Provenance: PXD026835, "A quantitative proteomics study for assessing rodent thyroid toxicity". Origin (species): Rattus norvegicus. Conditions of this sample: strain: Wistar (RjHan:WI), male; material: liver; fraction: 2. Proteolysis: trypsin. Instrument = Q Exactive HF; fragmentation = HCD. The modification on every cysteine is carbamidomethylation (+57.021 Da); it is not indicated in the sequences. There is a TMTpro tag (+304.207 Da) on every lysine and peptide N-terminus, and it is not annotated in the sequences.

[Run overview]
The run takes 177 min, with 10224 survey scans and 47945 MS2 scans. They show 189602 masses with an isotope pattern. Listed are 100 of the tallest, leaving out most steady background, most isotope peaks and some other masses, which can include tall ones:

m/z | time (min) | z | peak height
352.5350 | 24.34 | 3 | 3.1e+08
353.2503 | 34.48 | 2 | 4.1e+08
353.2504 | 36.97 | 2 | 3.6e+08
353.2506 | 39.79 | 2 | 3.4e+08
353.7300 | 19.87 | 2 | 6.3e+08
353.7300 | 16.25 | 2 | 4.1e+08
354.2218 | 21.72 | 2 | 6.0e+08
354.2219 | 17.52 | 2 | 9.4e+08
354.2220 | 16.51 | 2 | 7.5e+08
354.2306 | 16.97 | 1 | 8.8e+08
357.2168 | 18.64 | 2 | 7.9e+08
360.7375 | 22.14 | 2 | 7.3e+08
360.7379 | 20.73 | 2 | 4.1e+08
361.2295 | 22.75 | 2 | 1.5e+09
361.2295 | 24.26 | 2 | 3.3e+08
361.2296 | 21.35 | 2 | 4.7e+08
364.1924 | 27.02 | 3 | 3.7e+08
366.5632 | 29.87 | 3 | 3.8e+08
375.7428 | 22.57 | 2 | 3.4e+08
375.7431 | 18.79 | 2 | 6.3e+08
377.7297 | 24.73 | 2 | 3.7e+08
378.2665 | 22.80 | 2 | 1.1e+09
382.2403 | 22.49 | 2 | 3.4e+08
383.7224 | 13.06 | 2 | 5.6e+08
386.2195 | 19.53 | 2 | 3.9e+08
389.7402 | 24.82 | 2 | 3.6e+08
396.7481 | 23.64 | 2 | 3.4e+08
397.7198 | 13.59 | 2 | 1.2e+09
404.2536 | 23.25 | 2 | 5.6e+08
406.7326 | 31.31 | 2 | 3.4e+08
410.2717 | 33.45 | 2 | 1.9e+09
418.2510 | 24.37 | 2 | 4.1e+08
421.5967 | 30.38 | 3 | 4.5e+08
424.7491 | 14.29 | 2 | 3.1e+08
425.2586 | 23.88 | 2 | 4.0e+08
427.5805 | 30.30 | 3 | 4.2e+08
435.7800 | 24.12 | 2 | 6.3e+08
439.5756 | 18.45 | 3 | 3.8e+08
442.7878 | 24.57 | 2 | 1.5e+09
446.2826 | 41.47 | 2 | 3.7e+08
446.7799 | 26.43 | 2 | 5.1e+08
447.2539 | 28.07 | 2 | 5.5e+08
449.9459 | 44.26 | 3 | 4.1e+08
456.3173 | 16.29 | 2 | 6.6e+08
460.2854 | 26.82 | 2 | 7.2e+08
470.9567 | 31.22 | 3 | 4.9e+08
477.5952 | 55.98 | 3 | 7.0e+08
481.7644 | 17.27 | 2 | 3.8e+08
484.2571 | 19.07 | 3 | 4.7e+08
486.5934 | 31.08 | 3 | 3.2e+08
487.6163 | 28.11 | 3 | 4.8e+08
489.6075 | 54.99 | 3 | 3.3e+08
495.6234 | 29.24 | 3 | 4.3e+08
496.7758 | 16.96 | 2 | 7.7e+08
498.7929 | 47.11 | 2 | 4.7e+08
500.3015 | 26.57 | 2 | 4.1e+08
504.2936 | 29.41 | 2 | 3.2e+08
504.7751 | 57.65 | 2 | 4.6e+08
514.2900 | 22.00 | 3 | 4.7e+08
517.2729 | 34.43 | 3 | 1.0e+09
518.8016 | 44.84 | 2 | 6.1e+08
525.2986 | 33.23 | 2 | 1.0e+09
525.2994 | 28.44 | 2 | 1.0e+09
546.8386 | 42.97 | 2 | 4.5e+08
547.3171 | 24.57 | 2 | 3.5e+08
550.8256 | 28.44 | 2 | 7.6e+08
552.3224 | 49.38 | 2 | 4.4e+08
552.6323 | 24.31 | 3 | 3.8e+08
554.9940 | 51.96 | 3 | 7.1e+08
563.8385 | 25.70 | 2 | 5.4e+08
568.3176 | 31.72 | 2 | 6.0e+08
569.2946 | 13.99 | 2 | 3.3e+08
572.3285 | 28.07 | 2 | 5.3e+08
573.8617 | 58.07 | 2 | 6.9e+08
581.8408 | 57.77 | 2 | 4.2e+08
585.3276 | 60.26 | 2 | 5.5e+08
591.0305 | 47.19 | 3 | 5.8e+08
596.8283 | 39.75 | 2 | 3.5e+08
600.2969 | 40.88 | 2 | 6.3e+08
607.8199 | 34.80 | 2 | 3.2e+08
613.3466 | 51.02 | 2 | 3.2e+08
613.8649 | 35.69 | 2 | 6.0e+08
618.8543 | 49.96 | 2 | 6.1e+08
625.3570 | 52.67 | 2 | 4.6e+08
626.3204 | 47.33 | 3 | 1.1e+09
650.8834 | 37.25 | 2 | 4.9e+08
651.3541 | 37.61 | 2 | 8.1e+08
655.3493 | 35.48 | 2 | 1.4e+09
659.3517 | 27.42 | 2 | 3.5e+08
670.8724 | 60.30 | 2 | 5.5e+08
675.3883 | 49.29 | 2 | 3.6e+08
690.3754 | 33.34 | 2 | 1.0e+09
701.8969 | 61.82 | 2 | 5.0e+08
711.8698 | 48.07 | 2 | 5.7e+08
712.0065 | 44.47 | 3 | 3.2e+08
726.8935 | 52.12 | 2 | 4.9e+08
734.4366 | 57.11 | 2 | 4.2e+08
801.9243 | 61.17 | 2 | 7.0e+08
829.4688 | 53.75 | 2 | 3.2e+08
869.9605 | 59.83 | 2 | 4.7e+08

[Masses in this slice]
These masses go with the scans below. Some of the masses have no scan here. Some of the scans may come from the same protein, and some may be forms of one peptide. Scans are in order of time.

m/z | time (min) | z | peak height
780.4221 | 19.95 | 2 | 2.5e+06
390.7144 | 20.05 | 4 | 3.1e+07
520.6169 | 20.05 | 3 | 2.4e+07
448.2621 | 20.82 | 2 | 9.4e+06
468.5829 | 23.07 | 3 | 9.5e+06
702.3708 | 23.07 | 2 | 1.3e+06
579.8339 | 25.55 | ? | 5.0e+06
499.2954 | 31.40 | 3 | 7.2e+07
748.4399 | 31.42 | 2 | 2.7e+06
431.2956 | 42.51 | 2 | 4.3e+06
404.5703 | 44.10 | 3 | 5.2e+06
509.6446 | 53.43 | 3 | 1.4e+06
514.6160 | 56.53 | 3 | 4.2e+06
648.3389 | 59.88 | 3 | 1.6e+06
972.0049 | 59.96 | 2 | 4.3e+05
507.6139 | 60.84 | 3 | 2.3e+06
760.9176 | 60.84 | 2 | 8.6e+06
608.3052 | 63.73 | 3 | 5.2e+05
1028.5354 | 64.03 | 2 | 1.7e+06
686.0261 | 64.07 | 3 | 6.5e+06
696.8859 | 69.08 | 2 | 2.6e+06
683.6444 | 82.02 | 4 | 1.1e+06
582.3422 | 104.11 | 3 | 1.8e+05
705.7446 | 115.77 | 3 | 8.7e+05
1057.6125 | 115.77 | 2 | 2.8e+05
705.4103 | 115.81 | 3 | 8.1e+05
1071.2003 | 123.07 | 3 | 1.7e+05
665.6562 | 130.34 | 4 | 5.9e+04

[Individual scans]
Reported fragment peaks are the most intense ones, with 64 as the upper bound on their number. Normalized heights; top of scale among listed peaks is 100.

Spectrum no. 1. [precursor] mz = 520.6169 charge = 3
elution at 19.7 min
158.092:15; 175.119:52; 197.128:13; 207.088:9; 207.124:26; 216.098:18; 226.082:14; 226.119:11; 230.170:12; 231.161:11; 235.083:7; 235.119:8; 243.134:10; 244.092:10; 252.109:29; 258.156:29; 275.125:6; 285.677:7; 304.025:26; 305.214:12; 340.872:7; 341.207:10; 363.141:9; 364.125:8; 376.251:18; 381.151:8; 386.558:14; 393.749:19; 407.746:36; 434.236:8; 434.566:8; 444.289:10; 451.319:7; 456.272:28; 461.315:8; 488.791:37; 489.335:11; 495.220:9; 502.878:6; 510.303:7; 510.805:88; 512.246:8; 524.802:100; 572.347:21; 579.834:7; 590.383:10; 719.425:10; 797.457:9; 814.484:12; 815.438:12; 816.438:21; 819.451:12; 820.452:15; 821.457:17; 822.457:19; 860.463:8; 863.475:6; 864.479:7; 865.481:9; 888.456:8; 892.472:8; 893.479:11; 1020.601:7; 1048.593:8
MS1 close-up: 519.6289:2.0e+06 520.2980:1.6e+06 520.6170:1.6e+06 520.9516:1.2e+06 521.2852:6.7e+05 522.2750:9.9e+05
Assigned peaks: 512.25 (y4) | 461.32 (b1) | 231.16 (b1^2) | 814.48 (b4) | 407.75 (b4^2) | 456.27 (b5^2) | 1048.59 (b6) | 524.80 (b6^2) | 243.13 (y2-H2O) | 495.22 (y4-NH3) | 572.35 (b2-NH3) | 797.46 (b4-NH3) | 1020.60 (a6) | 363.14 (int. HNE-H2O) | 381.15 (int. HNE) | 305.21 (intact tag)
Proposed peptides:
* RQPQPHHNEL [90%]
Source protein: Liver carboxylesterase 1F (Ces1f, Q64573) (or a close relative)

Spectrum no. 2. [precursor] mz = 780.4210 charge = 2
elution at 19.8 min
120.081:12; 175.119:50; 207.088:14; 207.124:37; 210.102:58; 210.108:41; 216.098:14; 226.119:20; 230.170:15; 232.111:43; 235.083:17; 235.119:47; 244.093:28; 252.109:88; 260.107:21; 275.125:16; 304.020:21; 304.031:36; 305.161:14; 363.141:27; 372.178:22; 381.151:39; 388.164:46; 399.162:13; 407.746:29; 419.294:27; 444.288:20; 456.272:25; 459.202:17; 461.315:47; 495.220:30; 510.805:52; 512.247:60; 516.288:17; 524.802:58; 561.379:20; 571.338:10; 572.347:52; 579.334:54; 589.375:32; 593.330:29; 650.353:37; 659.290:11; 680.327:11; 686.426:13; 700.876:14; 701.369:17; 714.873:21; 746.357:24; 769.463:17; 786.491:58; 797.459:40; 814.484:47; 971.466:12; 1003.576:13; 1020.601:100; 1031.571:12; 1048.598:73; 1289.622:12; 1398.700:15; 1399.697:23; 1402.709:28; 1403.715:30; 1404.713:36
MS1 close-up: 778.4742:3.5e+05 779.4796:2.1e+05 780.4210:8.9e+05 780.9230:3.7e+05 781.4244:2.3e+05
Same neutral mass as scan 1, in a different charge state and at about the same time. Recurring here: that scan's b1, b4, b5^2, b6, b6^2 and y4.
Assigned peaks: 512.25 (y4) | 746.36 (y6) | 971.47 (y8) | 461.32 (b1) | 589.38 (b2) | 686.43 (b3) | 814.48 (b4) | 456.27 (b5^2) | 1048.60 (b6) | 524.80 (b6^2) | 593.33 (b7^2) | 650.35 (b8^2) | 714.87 (b9^2) | 495.22 (y4-NH3) | 572.35 (b2-NH3) | 797.46 (b4-NH3) | 1031.57 (b6-NH3) | 516.29 (b6-NH3^2) | 561.38 (a2) | 786.49 (a4) | 1020.60 (a6) | 363.14 (int. HNE-H2O) | 372.18 (int. PHH) | 381.15 (int. HNE)
Proposed peptides:
* RQPQPHHNEL [99%]
Source protein: Liver carboxylesterase 1F (Ces1f, Q64573) (or a close relative)

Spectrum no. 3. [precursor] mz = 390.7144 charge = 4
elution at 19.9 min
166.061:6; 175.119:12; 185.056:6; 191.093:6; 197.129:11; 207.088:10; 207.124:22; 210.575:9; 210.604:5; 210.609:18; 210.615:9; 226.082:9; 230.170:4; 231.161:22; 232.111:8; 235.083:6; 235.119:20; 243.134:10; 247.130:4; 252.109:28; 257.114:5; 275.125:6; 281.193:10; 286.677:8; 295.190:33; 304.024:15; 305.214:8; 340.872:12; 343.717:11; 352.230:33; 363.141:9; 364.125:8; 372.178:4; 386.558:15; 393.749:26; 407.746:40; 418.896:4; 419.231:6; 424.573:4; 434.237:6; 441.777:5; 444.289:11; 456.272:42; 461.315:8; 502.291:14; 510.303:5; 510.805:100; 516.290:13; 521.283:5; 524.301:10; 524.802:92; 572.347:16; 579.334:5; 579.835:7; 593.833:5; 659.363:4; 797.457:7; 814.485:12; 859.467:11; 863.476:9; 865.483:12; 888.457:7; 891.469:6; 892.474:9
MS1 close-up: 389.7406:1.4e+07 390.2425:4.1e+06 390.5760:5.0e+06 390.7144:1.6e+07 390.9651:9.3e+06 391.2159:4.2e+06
Same neutral mass as scan 1, in a different charge state and at about the same time. Shared peaks include scan 1's b1, b1^2, b4, b4^2, b5^2 and b6^2.
Assigned peaks: 461.32 (b1) | 231.16 (b1^2) | 295.19 (b2^2) | 343.72 (b3^2) | 814.49 (b4) | 407.75 (b4^2) | 456.27 (b5^2) | 524.80 (b6^2) | 243.13 (y2-H2O) | 572.35 (b2-NH3) | 286.68 (b2-NH3^2) | 797.46 (b4-NH3) | 516.29 (b6-NH3^2) | 372.18 (int. PHH) | 305.21 (intact tag)
Proposed peptides:
* RQPQPHHNEL [99%]
Source protein: Liver carboxylesterase 1F (Ces1f, Q64573) (or a close relative)

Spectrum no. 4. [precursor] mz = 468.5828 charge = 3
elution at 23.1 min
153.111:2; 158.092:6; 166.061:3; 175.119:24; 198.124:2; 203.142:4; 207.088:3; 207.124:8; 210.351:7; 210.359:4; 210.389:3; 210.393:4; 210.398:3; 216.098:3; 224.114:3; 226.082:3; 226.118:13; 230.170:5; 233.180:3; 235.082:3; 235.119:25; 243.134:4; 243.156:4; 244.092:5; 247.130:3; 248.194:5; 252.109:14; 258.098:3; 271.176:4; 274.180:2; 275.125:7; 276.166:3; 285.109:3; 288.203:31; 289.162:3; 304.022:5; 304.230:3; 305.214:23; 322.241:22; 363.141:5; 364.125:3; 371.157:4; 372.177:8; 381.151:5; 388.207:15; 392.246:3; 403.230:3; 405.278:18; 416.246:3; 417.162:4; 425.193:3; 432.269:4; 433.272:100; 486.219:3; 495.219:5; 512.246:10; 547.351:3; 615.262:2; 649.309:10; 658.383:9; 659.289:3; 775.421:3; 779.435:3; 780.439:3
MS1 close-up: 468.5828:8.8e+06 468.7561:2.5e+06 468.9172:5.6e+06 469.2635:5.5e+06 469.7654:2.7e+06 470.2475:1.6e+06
Compared with scan 2, the neutral mass is about 156.10 Da lighter. Shared peaks include scan 2's y4. Shifted by that mass: scan 2's b2 to 433.27 (b1 here), b4 to 658.38 (b3 here).
Assigned peaks: 512.25 (y4) | 649.31 (y5) | 433.27 (b1) | 658.38 (b3) | 243.13 (y2-H2O) | 495.22 (y4-NH3) | 405.28 (a1) | 363.14 (int. HNE-H2O) | 372.18 (int. PHH) | 381.15 (int. HNE) | 486.22 (int. PHHN) | 615.26 (int. PHHNE) | 305.21 (intact tag)
Proposed peptides:
* QPQPHHNEL [99%]
Source protein: Liver carboxylesterase 1F (Ces1f, Q64573) (or a close relative)

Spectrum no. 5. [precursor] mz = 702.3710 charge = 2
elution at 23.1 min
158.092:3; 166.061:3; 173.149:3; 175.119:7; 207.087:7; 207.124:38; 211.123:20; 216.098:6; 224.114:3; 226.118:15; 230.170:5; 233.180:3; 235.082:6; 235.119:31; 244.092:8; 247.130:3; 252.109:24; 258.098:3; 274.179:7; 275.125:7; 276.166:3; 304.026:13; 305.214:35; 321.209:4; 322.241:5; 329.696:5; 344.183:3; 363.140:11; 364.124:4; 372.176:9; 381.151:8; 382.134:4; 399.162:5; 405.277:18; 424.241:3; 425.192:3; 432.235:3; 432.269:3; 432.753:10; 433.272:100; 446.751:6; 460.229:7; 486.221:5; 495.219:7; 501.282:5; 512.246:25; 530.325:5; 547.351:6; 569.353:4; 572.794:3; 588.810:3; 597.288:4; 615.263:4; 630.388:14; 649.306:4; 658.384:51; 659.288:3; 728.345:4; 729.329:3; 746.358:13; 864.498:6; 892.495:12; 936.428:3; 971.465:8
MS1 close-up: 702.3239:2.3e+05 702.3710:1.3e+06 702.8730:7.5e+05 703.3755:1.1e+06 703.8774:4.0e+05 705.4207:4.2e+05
Same neutral mass as scan 4, in a different charge state and at about the same time. The peaks in common include that scan's b1, b3, y4 and y5.
Assigned peaks: 512.25 (y4) | 649.31 (y5) | 746.36 (y6) | 971.47 (y8) | 433.27 (b1) | 530.33 (b2) | 658.38 (b3) | 892.50 (b5) | 446.75 (b5^2) | 495.22 (y4-NH3) | 728.35 (y6-H2O) | 729.33 (y6-NH3) | 405.28 (a1) | 630.39 (a3) | 864.50 (a5) | 207.12 (int. PH-CO) | 216.10 (int. NE-CO) | 224.11 (int. HN-CO) | 226.12 (int. PQ) | 235.12 (int. PH) | 244.09 (int. NE) | 247.13 (int. HH-CO) | 252.11 (int. HN) | 275.13 (int. HH) | 363.14 (int. HNE-H2O) | 372.18 (int. PHH) | 381.15 (int. HNE) | 460.23 (int. PQPH) | 486.22 (int. PHHN) | 597.29 (int. PQPHH) | 615.26 (int. PHHNE) | 305.21 (intact tag)
Proposed peptides:
* QPQPHHNEL [98%]
Source protein: Liver carboxylesterase 1F (Ces1f, Q64573) (or a close relative)

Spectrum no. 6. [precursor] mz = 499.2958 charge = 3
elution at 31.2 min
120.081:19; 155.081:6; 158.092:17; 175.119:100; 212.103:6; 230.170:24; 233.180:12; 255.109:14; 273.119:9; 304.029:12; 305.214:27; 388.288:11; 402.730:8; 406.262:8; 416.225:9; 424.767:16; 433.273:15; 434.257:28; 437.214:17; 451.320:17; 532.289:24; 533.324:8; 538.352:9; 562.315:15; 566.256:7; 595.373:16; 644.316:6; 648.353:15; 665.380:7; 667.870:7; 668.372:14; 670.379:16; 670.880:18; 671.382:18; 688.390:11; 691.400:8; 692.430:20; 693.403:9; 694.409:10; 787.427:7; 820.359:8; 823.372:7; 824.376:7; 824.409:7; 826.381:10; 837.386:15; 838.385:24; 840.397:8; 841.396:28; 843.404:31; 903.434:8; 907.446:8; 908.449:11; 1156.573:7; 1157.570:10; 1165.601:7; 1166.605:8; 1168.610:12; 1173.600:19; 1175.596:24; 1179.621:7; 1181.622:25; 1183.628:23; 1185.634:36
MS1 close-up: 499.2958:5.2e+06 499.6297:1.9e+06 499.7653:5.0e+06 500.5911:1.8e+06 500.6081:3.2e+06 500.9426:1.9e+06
Assigned peaks: 451.32 (y1) | 538.35 (y2) | 595.37 (y3) | 692.43 (y4) | 424.77 (y5^2) | 434.26 (b1) | 533.32 (b2) | 648.35 (b3) | 402.73 (b4^2) | 787.43 (b4-NH3) | 406.26 (a1) | 305.21 (intact tag)
Proposed peptides:
* EVDRPGSK [99%]
Source protein: Large ribosomal subunit protein uL3 (Rpl3, P21531)

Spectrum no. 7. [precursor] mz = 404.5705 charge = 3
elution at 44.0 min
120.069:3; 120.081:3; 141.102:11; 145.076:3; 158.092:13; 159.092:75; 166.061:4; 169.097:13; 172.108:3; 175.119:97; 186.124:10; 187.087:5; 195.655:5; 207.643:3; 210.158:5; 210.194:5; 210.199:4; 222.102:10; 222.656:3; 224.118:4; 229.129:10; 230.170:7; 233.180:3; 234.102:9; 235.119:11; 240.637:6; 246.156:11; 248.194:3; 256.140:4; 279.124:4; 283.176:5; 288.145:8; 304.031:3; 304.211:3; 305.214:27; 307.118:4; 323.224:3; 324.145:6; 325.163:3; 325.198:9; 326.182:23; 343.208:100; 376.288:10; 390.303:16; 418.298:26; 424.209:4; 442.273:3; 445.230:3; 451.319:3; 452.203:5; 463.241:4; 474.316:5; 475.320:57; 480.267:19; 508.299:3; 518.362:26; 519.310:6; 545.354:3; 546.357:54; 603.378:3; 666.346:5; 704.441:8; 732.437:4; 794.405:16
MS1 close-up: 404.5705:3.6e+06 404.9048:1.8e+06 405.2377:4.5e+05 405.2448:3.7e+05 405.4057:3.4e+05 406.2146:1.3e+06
Assigned peaks: 175.12 (y1) | 246.16 (y2) | 343.21 (y3) | 172.11 (y3^2) | 480.27 (y4) | 240.64 (y4^2) | 666.35 (y5) | 794.41 (y7) | 418.30 (b1) | 475.32 (b2) | 546.36 (b3) | 732.44 (b4) | 158.09 (y1-NH3) | 229.13 (y2-NH3) | 325.20 (y3-H2O) | 326.18 (y3-NH3) | 463.24 (y4-NH3) | 325.16 (y5-NH3^2) | 390.30 (a1) | 518.36 (a3) | 704.44 (a4) | 141.10 (int. PA-CO) | 169.10 (int. PA) | 235.12 (int. HP) | 324.15 (int. WH) | 452.20 (int. GAWH) | 159.09 (immonium W) | 305.21 (intact tag)
Proposed peptides:
* IGAWHPAR [99%]
Source protein: Large ribosomal subunit protein uL3 (Rpl3, P21531)

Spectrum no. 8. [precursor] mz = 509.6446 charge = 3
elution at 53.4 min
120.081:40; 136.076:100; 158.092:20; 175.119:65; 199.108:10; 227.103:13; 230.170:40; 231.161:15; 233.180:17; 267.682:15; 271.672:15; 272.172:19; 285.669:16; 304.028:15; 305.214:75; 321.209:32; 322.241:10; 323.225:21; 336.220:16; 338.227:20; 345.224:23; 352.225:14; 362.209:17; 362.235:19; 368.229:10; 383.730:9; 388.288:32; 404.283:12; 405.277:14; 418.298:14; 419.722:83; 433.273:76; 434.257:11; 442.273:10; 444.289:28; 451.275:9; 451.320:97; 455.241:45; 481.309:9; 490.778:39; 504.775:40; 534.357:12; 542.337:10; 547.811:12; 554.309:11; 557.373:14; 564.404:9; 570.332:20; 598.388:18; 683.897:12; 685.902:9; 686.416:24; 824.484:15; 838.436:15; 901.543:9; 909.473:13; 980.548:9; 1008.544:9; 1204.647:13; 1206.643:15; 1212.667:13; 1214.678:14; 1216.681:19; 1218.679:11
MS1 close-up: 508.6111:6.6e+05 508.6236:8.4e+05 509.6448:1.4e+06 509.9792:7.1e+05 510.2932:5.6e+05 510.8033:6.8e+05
Assigned peaks: 451.32 (y1) | 598.39 (y2) | 824.48 (y4) | 231.16 (b1^2) | 352.23 (b3^2) | 557.37 (b2-NH3) | 686.42 (b3-NH3) | 120.08 (immonium F) | 305.21 (intact tag)
Proposed peptides:
* RLEPEFK [90%]
Source protein: RNA helicase (Rig1, A0A8I6GKW7)

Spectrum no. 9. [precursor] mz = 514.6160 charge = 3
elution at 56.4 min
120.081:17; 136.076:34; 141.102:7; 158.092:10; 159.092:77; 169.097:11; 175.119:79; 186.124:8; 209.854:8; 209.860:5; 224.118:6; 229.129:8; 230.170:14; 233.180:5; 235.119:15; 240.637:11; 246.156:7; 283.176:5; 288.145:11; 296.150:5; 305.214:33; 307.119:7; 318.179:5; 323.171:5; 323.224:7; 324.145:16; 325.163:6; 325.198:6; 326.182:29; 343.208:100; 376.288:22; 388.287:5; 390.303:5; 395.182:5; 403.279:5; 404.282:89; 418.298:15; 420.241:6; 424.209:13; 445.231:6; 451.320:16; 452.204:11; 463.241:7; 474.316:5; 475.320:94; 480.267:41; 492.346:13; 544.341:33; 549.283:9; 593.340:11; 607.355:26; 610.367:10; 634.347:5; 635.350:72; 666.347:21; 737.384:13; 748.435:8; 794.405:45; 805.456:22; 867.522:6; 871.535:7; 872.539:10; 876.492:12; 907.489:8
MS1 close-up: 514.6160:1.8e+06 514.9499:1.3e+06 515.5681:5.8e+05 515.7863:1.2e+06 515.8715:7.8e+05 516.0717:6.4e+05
Against scan 7, this peptide measures about 330.14 Da heavier. The peaks in common include scan 7's y1, y2, y3, y4, y4^2, y5 and y7. Moved by the same mass: scan 7's b1 to 748.44 (b4 here), b2 to 805.46 (b5 here), b3 to 876.49 (b6 here).
Assigned peaks: 175.12 (y1) | 246.16 (y2) | 343.21 (y3) | 480.27 (y4) | 240.64 (y4^2) | 666.35 (y5) | 737.38 (y6) | 794.41 (y7) | 907.49 (y8) | 404.28 (b1) | 475.32 (b2) | 635.35 (b3) | 748.44 (b4) | 805.46 (b5) | 876.49 (b6) | 158.09 (y1-NH3) | 229.13 (y2-NH3) | 325.20 (y3-H2O) | 326.18 (y3-NH3) | 463.24 (y4-NH3) | 325.16 (y5-NH3^2) | 376.29 (a1) | 607.36 (a3) | 141.10 (int. PA-CO) | 169.10 (int. PA) | 235.12 (int. HP) | 296.15 (int. WH-CO) | 324.15 (int. WH) | 395.18 (int. AWH) | 452.20 (int. GAWH) | 159.09 (immonium W) | 305.21 (intact tag)
Proposed peptides:
* VACIGAWHPAR [99%]
Source protein: Large ribosomal subunit protein uL3 (Rpl3, P21531)

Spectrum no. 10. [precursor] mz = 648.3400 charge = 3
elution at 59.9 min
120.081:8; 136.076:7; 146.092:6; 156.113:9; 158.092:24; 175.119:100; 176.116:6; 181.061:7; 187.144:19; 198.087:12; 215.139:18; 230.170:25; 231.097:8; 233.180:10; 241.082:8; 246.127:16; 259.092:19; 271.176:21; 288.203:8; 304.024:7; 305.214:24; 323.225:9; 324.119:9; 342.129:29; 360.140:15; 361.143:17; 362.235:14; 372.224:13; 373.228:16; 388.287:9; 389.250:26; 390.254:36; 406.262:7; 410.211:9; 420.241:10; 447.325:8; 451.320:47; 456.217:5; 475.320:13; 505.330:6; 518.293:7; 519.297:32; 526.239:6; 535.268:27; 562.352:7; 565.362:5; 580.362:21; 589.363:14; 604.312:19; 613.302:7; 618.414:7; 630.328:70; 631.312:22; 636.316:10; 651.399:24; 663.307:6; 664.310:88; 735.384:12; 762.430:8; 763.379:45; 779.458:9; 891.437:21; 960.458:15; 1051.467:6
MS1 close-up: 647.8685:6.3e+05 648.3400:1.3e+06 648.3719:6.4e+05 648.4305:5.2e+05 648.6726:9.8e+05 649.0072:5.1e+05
Assigned peaks: 451.32 (y1) | 580.36 (y2) | 651.40 (y3) | 779.46 (y4) | 420.24 (b1) | 535.27 (b2) | 664.31 (b3) | 763.38 (b4) | 891.44 (b5) | 1051.47 (b6) | 562.35 (y2-H2O) | 762.43 (y4-NH3) | 636.32 (a3) | 735.38 (a4) | 305.21 (intact tag)
Proposed peptides:
* DDEVQCIQAEK [99%]
Source protein: RNA helicase (Rig1, A0A8I6GKW7)

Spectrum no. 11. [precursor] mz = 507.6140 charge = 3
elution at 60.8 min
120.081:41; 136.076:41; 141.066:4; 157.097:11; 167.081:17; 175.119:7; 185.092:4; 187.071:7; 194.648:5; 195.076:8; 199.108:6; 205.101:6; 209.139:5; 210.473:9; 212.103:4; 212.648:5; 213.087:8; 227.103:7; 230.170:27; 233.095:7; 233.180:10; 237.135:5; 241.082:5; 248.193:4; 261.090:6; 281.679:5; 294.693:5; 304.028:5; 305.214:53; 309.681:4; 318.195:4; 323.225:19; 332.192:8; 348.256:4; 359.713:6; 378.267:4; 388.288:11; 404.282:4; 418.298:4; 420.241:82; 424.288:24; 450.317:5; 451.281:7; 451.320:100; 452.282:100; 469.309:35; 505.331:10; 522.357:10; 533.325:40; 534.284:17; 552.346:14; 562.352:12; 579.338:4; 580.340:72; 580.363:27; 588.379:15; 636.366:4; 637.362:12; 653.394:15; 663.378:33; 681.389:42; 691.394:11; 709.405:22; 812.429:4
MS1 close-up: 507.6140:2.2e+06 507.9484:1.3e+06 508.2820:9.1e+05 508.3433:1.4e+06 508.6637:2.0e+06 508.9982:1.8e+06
Assigned peaks: 451.32 (y1) | 580.36 (y2) | 709.41 (y3) | 452.28 (b1) | 580.34 (b2) | 681.39 (b3) | 812.43 (b4) | 562.35 (y2-H2O) | 281.68 (y2-H2O^2) | 691.39 (y3-H2O) | 663.38 (b3-H2O) | 424.29 (a1) | 552.35 (a2) | 653.39 (a3) | 205.10 (int. TM-CO) | 233.10 (int. TM) | 261.09 (int. ME) | 120.08 (immonium F) | 305.21 (intact tag)
Proposed peptides:
* FQTMEEK [99%]
Source protein: Large ribosomal subunit protein uL3 (Rpl3, P21531)

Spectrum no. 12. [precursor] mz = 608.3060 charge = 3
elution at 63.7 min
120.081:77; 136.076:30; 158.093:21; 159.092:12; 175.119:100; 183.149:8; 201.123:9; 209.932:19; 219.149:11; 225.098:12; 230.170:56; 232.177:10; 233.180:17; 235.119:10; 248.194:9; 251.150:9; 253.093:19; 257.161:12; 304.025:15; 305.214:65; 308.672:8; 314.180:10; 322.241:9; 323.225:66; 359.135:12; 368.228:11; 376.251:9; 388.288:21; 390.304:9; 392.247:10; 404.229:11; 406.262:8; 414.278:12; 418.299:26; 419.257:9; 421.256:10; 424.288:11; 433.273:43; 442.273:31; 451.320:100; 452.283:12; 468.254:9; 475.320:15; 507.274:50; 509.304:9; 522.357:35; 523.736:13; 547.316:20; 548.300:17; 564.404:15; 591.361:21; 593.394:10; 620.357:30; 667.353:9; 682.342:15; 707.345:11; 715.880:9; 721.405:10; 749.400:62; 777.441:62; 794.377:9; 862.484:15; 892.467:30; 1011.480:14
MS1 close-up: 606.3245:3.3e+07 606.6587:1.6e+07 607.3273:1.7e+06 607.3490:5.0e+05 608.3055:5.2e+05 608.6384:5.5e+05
Assigned peaks: 175.12 (y1) | 421.26 (y3) | 591.36 (y5) | 777.44 (y6) | 892.47 (y7) | 433.27 (b1) | 547.32 (b2) | 707.35 (b3) | 794.38 (b4) | 523.74 (b6^2) | 158.09 (y1-NH3) | 257.16 (y2-NH3) | 404.23 (y3-NH3) | 359.14 (int. DWG) | 120.08 (immonium F) | 159.09 (immonium W) | 305.21 (intact tag)
Proposed peptides:
* QNCSHDWGIFVR [99%]
Source protein: RNA helicase (Rig1, A0A8I6GKW7)

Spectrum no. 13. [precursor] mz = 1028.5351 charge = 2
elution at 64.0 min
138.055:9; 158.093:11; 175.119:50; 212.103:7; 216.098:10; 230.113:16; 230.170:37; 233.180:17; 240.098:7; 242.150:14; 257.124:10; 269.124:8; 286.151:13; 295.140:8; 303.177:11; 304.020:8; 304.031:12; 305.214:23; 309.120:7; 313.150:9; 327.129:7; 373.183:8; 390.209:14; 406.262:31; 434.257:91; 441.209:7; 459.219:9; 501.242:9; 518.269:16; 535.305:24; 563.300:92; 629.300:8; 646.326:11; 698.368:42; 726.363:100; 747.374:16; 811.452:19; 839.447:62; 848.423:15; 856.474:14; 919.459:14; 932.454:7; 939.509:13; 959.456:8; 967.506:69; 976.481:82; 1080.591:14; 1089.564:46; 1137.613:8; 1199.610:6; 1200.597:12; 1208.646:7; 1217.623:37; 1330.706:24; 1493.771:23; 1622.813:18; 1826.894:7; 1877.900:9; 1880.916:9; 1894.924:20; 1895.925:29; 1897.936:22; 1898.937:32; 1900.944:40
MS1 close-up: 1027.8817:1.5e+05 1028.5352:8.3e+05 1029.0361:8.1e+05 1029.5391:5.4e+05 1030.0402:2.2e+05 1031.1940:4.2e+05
Assigned peaks: 175.12 (y1) | 303.18 (y2) | 390.21 (y3) | 518.27 (y4) | 646.33 (y5) | 747.37 (y6) | 848.42 (y7) | 919.46 (y8) | 976.48 (y9) | 1089.56 (y10) | 1217.62 (y11) | 1330.71 (y12) | 1493.77 (y13) | 1622.81 (y14) | 434.26 (b1) | 563.30 (b2) | 726.36 (b3) | 839.45 (b4) | 967.51 (b5) | 1080.59 (b6) | 1137.61 (b7) | 1208.65 (b8) | 158.09 (y1-NH3) | 286.15 (y2-NH3) | 373.18 (y3-NH3) | 501.24 (y4-NH3) | 629.30 (y5-NH3) | 959.46 (y9-NH3) | 1199.61 (y11-H2O) | 1200.60 (y11-NH3) | 406.26 (a1) | 535.31 (a2) | 698.37 (a3) | 811.45 (a4) | 939.51 (a5) | 212.10 (int. TQ-H2O) | 216.10 (int. QS) | 230.11 (int. TQ) | 242.15 (int. LQ) | 257.12 (int. QQ) | 459.22 (int. TTQQ) | 305.21 (intact tag)
Proposed peptides:
* EEYLQIGATTQQSQR [99%]
Source protein: Liver carboxylesterase 1F (Ces1f, Q64573) (or a close relative)

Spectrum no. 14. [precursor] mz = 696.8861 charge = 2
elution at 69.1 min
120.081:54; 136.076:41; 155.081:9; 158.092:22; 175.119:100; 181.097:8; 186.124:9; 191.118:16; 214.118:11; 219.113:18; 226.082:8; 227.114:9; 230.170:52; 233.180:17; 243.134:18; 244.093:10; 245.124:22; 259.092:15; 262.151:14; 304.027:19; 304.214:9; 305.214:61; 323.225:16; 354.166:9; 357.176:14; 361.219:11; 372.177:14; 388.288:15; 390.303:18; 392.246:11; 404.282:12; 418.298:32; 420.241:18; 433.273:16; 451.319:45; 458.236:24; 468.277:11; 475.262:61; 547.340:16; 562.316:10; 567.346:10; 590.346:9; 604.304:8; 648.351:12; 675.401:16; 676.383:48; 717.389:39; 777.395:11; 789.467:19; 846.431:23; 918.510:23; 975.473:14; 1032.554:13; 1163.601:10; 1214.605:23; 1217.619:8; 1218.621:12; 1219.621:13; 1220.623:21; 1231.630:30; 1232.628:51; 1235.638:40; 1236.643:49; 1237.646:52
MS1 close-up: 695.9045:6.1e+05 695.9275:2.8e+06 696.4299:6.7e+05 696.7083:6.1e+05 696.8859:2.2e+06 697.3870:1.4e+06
Assigned peaks: 175.12 (y1) | 262.15 (y2) | 361.22 (y3) | 475.26 (y4) | 604.30 (y5) | 717.39 (y6) | 846.43 (y7) | 975.47 (y8) | 418.30 (b1) | 547.34 (b2) | 676.38 (b3) | 789.47 (b4) | 918.51 (b5) | 1032.55 (b6) | 158.09 (y1-NH3) | 245.12 (y2-NH3) | 458.24 (y4-NH3) | 390.30 (a1) | 354.17 (int. EEL-H2O) | 357.18 (int. LEN) | 372.18 (int. EEL) | 305.21 (intact tag)
Proposed peptides:
* LEELENVSR [99%]
Source protein: RNA helicase (Rig1, A0A8I6GKW7)

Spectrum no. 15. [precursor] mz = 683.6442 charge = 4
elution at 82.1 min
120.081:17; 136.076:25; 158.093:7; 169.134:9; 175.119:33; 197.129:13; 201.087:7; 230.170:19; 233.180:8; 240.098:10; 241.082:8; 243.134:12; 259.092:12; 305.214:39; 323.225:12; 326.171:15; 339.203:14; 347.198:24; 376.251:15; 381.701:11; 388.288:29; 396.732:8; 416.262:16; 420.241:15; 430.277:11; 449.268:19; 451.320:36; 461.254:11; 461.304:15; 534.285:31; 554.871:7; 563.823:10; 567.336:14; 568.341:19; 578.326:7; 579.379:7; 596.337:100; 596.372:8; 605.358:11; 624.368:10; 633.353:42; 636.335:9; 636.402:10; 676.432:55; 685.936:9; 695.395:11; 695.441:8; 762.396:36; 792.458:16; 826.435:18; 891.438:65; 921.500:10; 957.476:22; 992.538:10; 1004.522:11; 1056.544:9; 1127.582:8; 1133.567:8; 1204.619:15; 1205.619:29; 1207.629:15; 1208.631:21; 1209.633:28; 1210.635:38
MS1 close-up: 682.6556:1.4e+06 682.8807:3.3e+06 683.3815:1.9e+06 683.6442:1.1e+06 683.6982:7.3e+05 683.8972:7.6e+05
Assigned peaks: 451.32 (y1) | 579.38 (y2) | 676.43 (y3) | 554.87 (y4^2) | 636.40 (y5^2) | 685.94 (y6^2) | 420.24 (b1) | 534.29 (b2) | 633.35 (b3) | 762.40 (b4) | 891.44 (b5) | 1004.52 (b6) | 1133.57 (b7) | 605.36 (a3) | 695.44 (int. VYK) | 136.08 (immonium Y) | 305.21 (intact tag)
Proposed peptides:
* DNVEELEQVVYKPQK as its M+1 isotope [99%]
Source protein: RNA helicase (Rig1, A0A8I6GKW7)

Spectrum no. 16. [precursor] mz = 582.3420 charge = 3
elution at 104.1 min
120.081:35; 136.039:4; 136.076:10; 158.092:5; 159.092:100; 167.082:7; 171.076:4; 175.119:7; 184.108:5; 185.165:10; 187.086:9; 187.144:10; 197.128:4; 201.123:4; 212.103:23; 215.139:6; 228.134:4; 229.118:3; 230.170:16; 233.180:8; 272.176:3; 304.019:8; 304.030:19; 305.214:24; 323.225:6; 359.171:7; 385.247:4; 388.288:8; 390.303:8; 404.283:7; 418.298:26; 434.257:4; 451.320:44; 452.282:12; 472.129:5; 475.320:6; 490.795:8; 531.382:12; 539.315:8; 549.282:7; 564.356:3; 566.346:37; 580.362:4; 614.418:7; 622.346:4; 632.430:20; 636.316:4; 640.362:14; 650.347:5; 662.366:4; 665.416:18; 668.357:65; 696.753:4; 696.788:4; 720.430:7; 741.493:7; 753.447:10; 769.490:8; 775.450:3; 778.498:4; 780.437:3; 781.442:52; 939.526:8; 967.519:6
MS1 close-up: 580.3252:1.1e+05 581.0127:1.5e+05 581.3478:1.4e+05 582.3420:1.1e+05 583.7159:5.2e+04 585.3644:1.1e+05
Assigned peaks: 451.32 (y1) | 566.35 (y2) | 665.42 (y3) | 778.50 (y4) | 452.28 (b1) | 539.32 (b2) | 668.36 (b3) | 781.44 (b4) | 967.52 (b5) | 650.35 (b3-H2O) | 640.36 (a3) | 753.45 (a4) | 939.53 (a5) | 120.08 (immonium F) | 159.09 (immonium W) | 305.21 (intact tag)
Proposed peptides:
* FSELWLVDK [99%]
Source protein: RNA helicase (Rig1, A0A8I6GKW7)

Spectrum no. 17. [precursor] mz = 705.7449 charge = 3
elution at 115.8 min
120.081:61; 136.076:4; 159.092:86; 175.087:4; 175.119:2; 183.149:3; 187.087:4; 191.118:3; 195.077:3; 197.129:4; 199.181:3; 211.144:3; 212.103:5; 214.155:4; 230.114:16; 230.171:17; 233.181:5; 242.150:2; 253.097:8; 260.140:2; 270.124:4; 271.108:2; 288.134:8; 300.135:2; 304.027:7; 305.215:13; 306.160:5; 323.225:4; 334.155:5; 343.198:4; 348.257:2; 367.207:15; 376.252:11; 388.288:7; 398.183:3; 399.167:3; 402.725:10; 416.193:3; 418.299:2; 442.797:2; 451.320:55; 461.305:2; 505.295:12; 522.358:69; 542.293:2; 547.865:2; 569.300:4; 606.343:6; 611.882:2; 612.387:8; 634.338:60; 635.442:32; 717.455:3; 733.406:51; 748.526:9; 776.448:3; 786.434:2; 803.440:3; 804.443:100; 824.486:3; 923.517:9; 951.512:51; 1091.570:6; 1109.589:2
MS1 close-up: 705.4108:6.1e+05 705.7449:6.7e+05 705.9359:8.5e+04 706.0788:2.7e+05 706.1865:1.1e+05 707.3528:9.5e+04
Assigned peaks: 451.32 (y1) | 522.36 (y2) | 635.44 (y3) | 748.53 (y4) | 376.25 (b1) | 505.30 (b2) | 634.34 (b3) | 733.41 (b4) | 804.44 (b5) | 951.51 (b6) | 786.43 (b5-H2O) | 348.26 (a1) | 606.34 (a3) | 776.45 (a5) | 923.52 (a6) | 212.10 (int. TQ-H2O) | 214.16 (int. QL-CO) | 230.11 (int. TQ) | 242.15 (int. QL) | 260.14 (int. WT-CO) | 270.12 (int. WT-H2O) | 288.13 (int. WT) | 306.16 (int. FW-CO) | 334.16 (int. FW) | 343.20 (int. TQL) | 398.18 (int. WTQ-H2O) | 416.19 (int. WTQ) | 120.08 (immonium F) | 159.09 (immonium W) | 305.22 (intact tag)
Proposed peptides:
* AEEVAFWTQLLAK as its M+1 isotope [99%]
Source protein: Liver carboxylesterase 1F (Ces1f, Q64573) (or a close relative)

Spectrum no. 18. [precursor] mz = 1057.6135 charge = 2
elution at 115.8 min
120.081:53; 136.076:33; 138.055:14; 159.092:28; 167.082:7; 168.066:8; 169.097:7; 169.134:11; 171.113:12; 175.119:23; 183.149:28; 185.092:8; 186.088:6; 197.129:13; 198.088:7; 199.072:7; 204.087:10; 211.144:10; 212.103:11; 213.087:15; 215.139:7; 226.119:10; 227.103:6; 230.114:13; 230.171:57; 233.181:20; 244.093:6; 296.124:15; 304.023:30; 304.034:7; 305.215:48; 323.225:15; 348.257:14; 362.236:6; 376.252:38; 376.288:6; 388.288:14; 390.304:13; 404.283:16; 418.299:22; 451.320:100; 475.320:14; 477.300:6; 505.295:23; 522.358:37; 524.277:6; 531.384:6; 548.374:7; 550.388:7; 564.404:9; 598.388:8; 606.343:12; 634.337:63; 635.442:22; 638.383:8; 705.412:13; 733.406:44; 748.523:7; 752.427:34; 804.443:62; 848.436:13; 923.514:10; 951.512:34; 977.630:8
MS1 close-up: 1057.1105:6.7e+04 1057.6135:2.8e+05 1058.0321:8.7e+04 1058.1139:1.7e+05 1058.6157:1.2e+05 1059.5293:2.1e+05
Assigned peaks: 451.32 (y1) | 522.36 (y2) | 635.44 (y3) | 748.52 (y4) | 977.63 (y6) | 376.25 (b1) | 505.30 (b2) | 634.34 (b3) | 733.41 (b4) | 804.44 (b5) | 951.51 (b6) | 348.26 (a1) | 477.30 (a2) | 606.34 (a3) | 705.41 (a4) | 923.51 (a6) | 171.11 (int. VA) | 212.10 (int. TQ-H2O) | 230.11 (int. TQ) | 120.08 (immonium F) | 159.09 (immonium W) | 305.22 (intact tag)
Proposed peptides:
* AEEVAFWTQLLAK [99%]
Source protein: Liver carboxylesterase 1F (Ces1f, Q64573) (or a close relative)

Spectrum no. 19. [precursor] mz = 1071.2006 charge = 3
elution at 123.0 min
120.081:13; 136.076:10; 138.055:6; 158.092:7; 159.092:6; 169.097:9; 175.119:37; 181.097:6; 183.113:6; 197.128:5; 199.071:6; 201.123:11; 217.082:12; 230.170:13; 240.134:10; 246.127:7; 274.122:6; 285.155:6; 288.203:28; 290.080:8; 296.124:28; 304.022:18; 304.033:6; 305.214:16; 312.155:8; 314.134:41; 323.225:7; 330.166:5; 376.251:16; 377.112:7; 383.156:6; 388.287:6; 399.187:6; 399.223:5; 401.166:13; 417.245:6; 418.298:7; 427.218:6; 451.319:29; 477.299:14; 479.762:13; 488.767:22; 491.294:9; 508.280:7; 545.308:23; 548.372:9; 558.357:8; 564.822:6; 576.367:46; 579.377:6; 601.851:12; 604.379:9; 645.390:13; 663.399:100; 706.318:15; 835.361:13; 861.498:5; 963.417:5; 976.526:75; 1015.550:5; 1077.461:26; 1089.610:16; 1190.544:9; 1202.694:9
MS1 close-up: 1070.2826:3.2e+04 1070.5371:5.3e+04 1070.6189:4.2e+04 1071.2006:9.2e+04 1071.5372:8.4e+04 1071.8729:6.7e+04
Assigned peaks: 175.12 (y1) | 288.20 (y2) | 417.25 (y3) | 706.32 (y5) | 835.36 (y6) | 963.42 (y7) | 1077.46 (y8) | 1190.54 (y9) | 376.25 (b1) | 477.30 (b2) | 576.37 (b3) | 663.40 (b4) | 861.50 (b6) | 976.53 (b7) | 1089.61 (b8) | 1202.69 (b9) | 158.09 (y1-NH3) | 558.36 (b3-H2O) | 645.39 (b4-H2O) | 548.37 (a3) | 183.11 (int. TV-H2O) | 199.07 (int. TD-H2O) | 201.12 (int. TV) | 217.08 (int. TD) | 246.13 (int. CL-CO) | 274.12 (int. CL) | 290.08 (int. EC) | 296.12 (int. PTD-H2O) | 312.16 (int. TDI-H2O) | 314.13 (int. PTD) | 330.17 (int. TDI) | 377.11 (int. SEC) | 401.17 (int. SPTD) | 427.22 (int. PTDI) | 305.21 (intact tag)
Proposed peptides:
* ATVSPTDILSEISECLINQECEEIR as its M+1 isotope [99%]
Source protein: RNA helicase (Rig1, A0A8I6GKW7)

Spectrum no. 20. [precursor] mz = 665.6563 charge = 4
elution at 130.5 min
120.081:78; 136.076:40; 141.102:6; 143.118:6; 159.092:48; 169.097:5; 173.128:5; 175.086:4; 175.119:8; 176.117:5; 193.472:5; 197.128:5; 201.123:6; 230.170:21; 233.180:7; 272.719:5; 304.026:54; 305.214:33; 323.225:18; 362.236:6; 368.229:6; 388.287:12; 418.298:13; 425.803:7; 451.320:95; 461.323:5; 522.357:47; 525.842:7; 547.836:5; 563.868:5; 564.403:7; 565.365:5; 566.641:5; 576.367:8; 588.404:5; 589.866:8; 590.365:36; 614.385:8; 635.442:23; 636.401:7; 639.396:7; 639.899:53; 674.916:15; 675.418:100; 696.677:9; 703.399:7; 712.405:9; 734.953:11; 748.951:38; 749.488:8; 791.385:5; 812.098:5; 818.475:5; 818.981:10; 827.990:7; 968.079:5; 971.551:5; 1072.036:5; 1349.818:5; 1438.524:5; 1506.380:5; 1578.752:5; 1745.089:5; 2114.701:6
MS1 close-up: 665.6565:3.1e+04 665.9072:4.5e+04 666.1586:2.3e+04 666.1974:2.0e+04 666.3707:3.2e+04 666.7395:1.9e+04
Against scan 18, this peptide measures about 545.38 Da heavier. Shared peaks include scan 18's y1, y2 and y3. Moved by the same mass: scan 18's b5 to 1349.82 (b7 here).
Assigned peaks: 451.32 (y1) | 522.36 (y2) | 635.44 (y3) | 418.30 (b1) | 425.80 (b2^2) | 461.32 (b3^2) | 525.84 (b4^2) | 590.37 (b5^2) | 639.90 (b6^2) | 1349.82 (b7) | 675.42 (b7^2) | 748.95 (b8^2) | 120.08 (immonium F) | 159.09 (immonium W) | 305.21 (intact tag)
Proposed peptides:
* LKAEEVAFWTQLLAK [99%]
Source protein: Liver carboxylesterase 1F (Ces1f, Q64573) (or a close relative)

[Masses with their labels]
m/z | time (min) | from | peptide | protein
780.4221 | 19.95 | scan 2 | RQPQPHHNEL | Ces1f (or a close relative)
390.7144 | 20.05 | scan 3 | RQPQPHHNEL | Ces1f (or a close relative)
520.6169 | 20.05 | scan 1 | RQPQPHHNEL | Ces1f (or a close relative)
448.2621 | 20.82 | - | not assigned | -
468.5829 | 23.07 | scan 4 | QPQPHHNEL | Ces1f (or a close relative)
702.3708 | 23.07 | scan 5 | QPQPHHNEL | Ces1f (or a close relative)
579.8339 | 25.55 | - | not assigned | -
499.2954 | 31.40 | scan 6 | EVDRPGSK | Rpl3
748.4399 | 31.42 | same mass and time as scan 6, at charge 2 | EVDRPGSK | Rpl3
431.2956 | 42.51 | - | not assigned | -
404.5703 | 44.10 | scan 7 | IGAWHPAR | Rpl3
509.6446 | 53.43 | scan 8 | RLEPEFK | Rig1
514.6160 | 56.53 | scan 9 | VACIGAWHPAR | Rpl3
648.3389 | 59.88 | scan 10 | DDEVQCIQAEK | Rig1
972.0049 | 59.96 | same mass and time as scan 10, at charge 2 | DDEVQCIQAEK | Rig1
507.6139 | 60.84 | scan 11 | FQTMEEK | Rpl3
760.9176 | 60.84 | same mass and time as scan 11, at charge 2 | FQTMEEK | Rpl3
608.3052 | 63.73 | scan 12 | QNCSHDWGIFVR | Rig1
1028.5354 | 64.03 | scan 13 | EEYLQIGATTQQSQR | Ces1f (or a close relative)
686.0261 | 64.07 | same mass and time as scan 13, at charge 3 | EEYLQIGATTQQSQR | Ces1f (or a close relative)
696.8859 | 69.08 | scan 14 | LEELENVSR | Rig1
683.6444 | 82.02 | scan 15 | DNVEELEQVVYKPQK as its M+1 isotope | Rig1
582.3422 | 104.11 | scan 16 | FSELWLVDK | Rig1
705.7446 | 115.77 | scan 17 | AEEVAFWTQLLAK as its M+1 isotope | Ces1f (or a close relative)
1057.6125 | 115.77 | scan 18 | AEEVAFWTQLLAK | Ces1f (or a close relative)
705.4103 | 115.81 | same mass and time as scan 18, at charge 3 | AEEVAFWTQLLAK | Ces1f (or a close relative)
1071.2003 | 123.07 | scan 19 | ATVSPTDILSEISECLINQECEEIR as its M+1 isotope | Rig1
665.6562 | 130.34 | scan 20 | LKAEEVAFWTQLLAK | Ces1f (or a close relative)

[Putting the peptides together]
- Scans 1, 2, 3, 4, 5, 13, 17, 18 and 20: 5 peptides of Liver carboxylesterase 1F (Ces1f, Q64573). These scans cover residues 522-561 of its 561 residues. Each could also come from a close relative.
- Scans 6, 7, 9 and 11: 4 peptides of Large ribosomal subunit protein uL3 (Rpl3, P21531). These scans cover residues 59-66, 251-261 and 379-385 of its 403 residues.
- Scans 8, 10, 12, 14, 15, 16 and 19: 7 peptides of RNA helicase (Rig1, A0A8I6GKW7). These scans cover residues 35-45, 109-140, 182-190, 445-459, 595-603 and 868-879 of its 926 residues.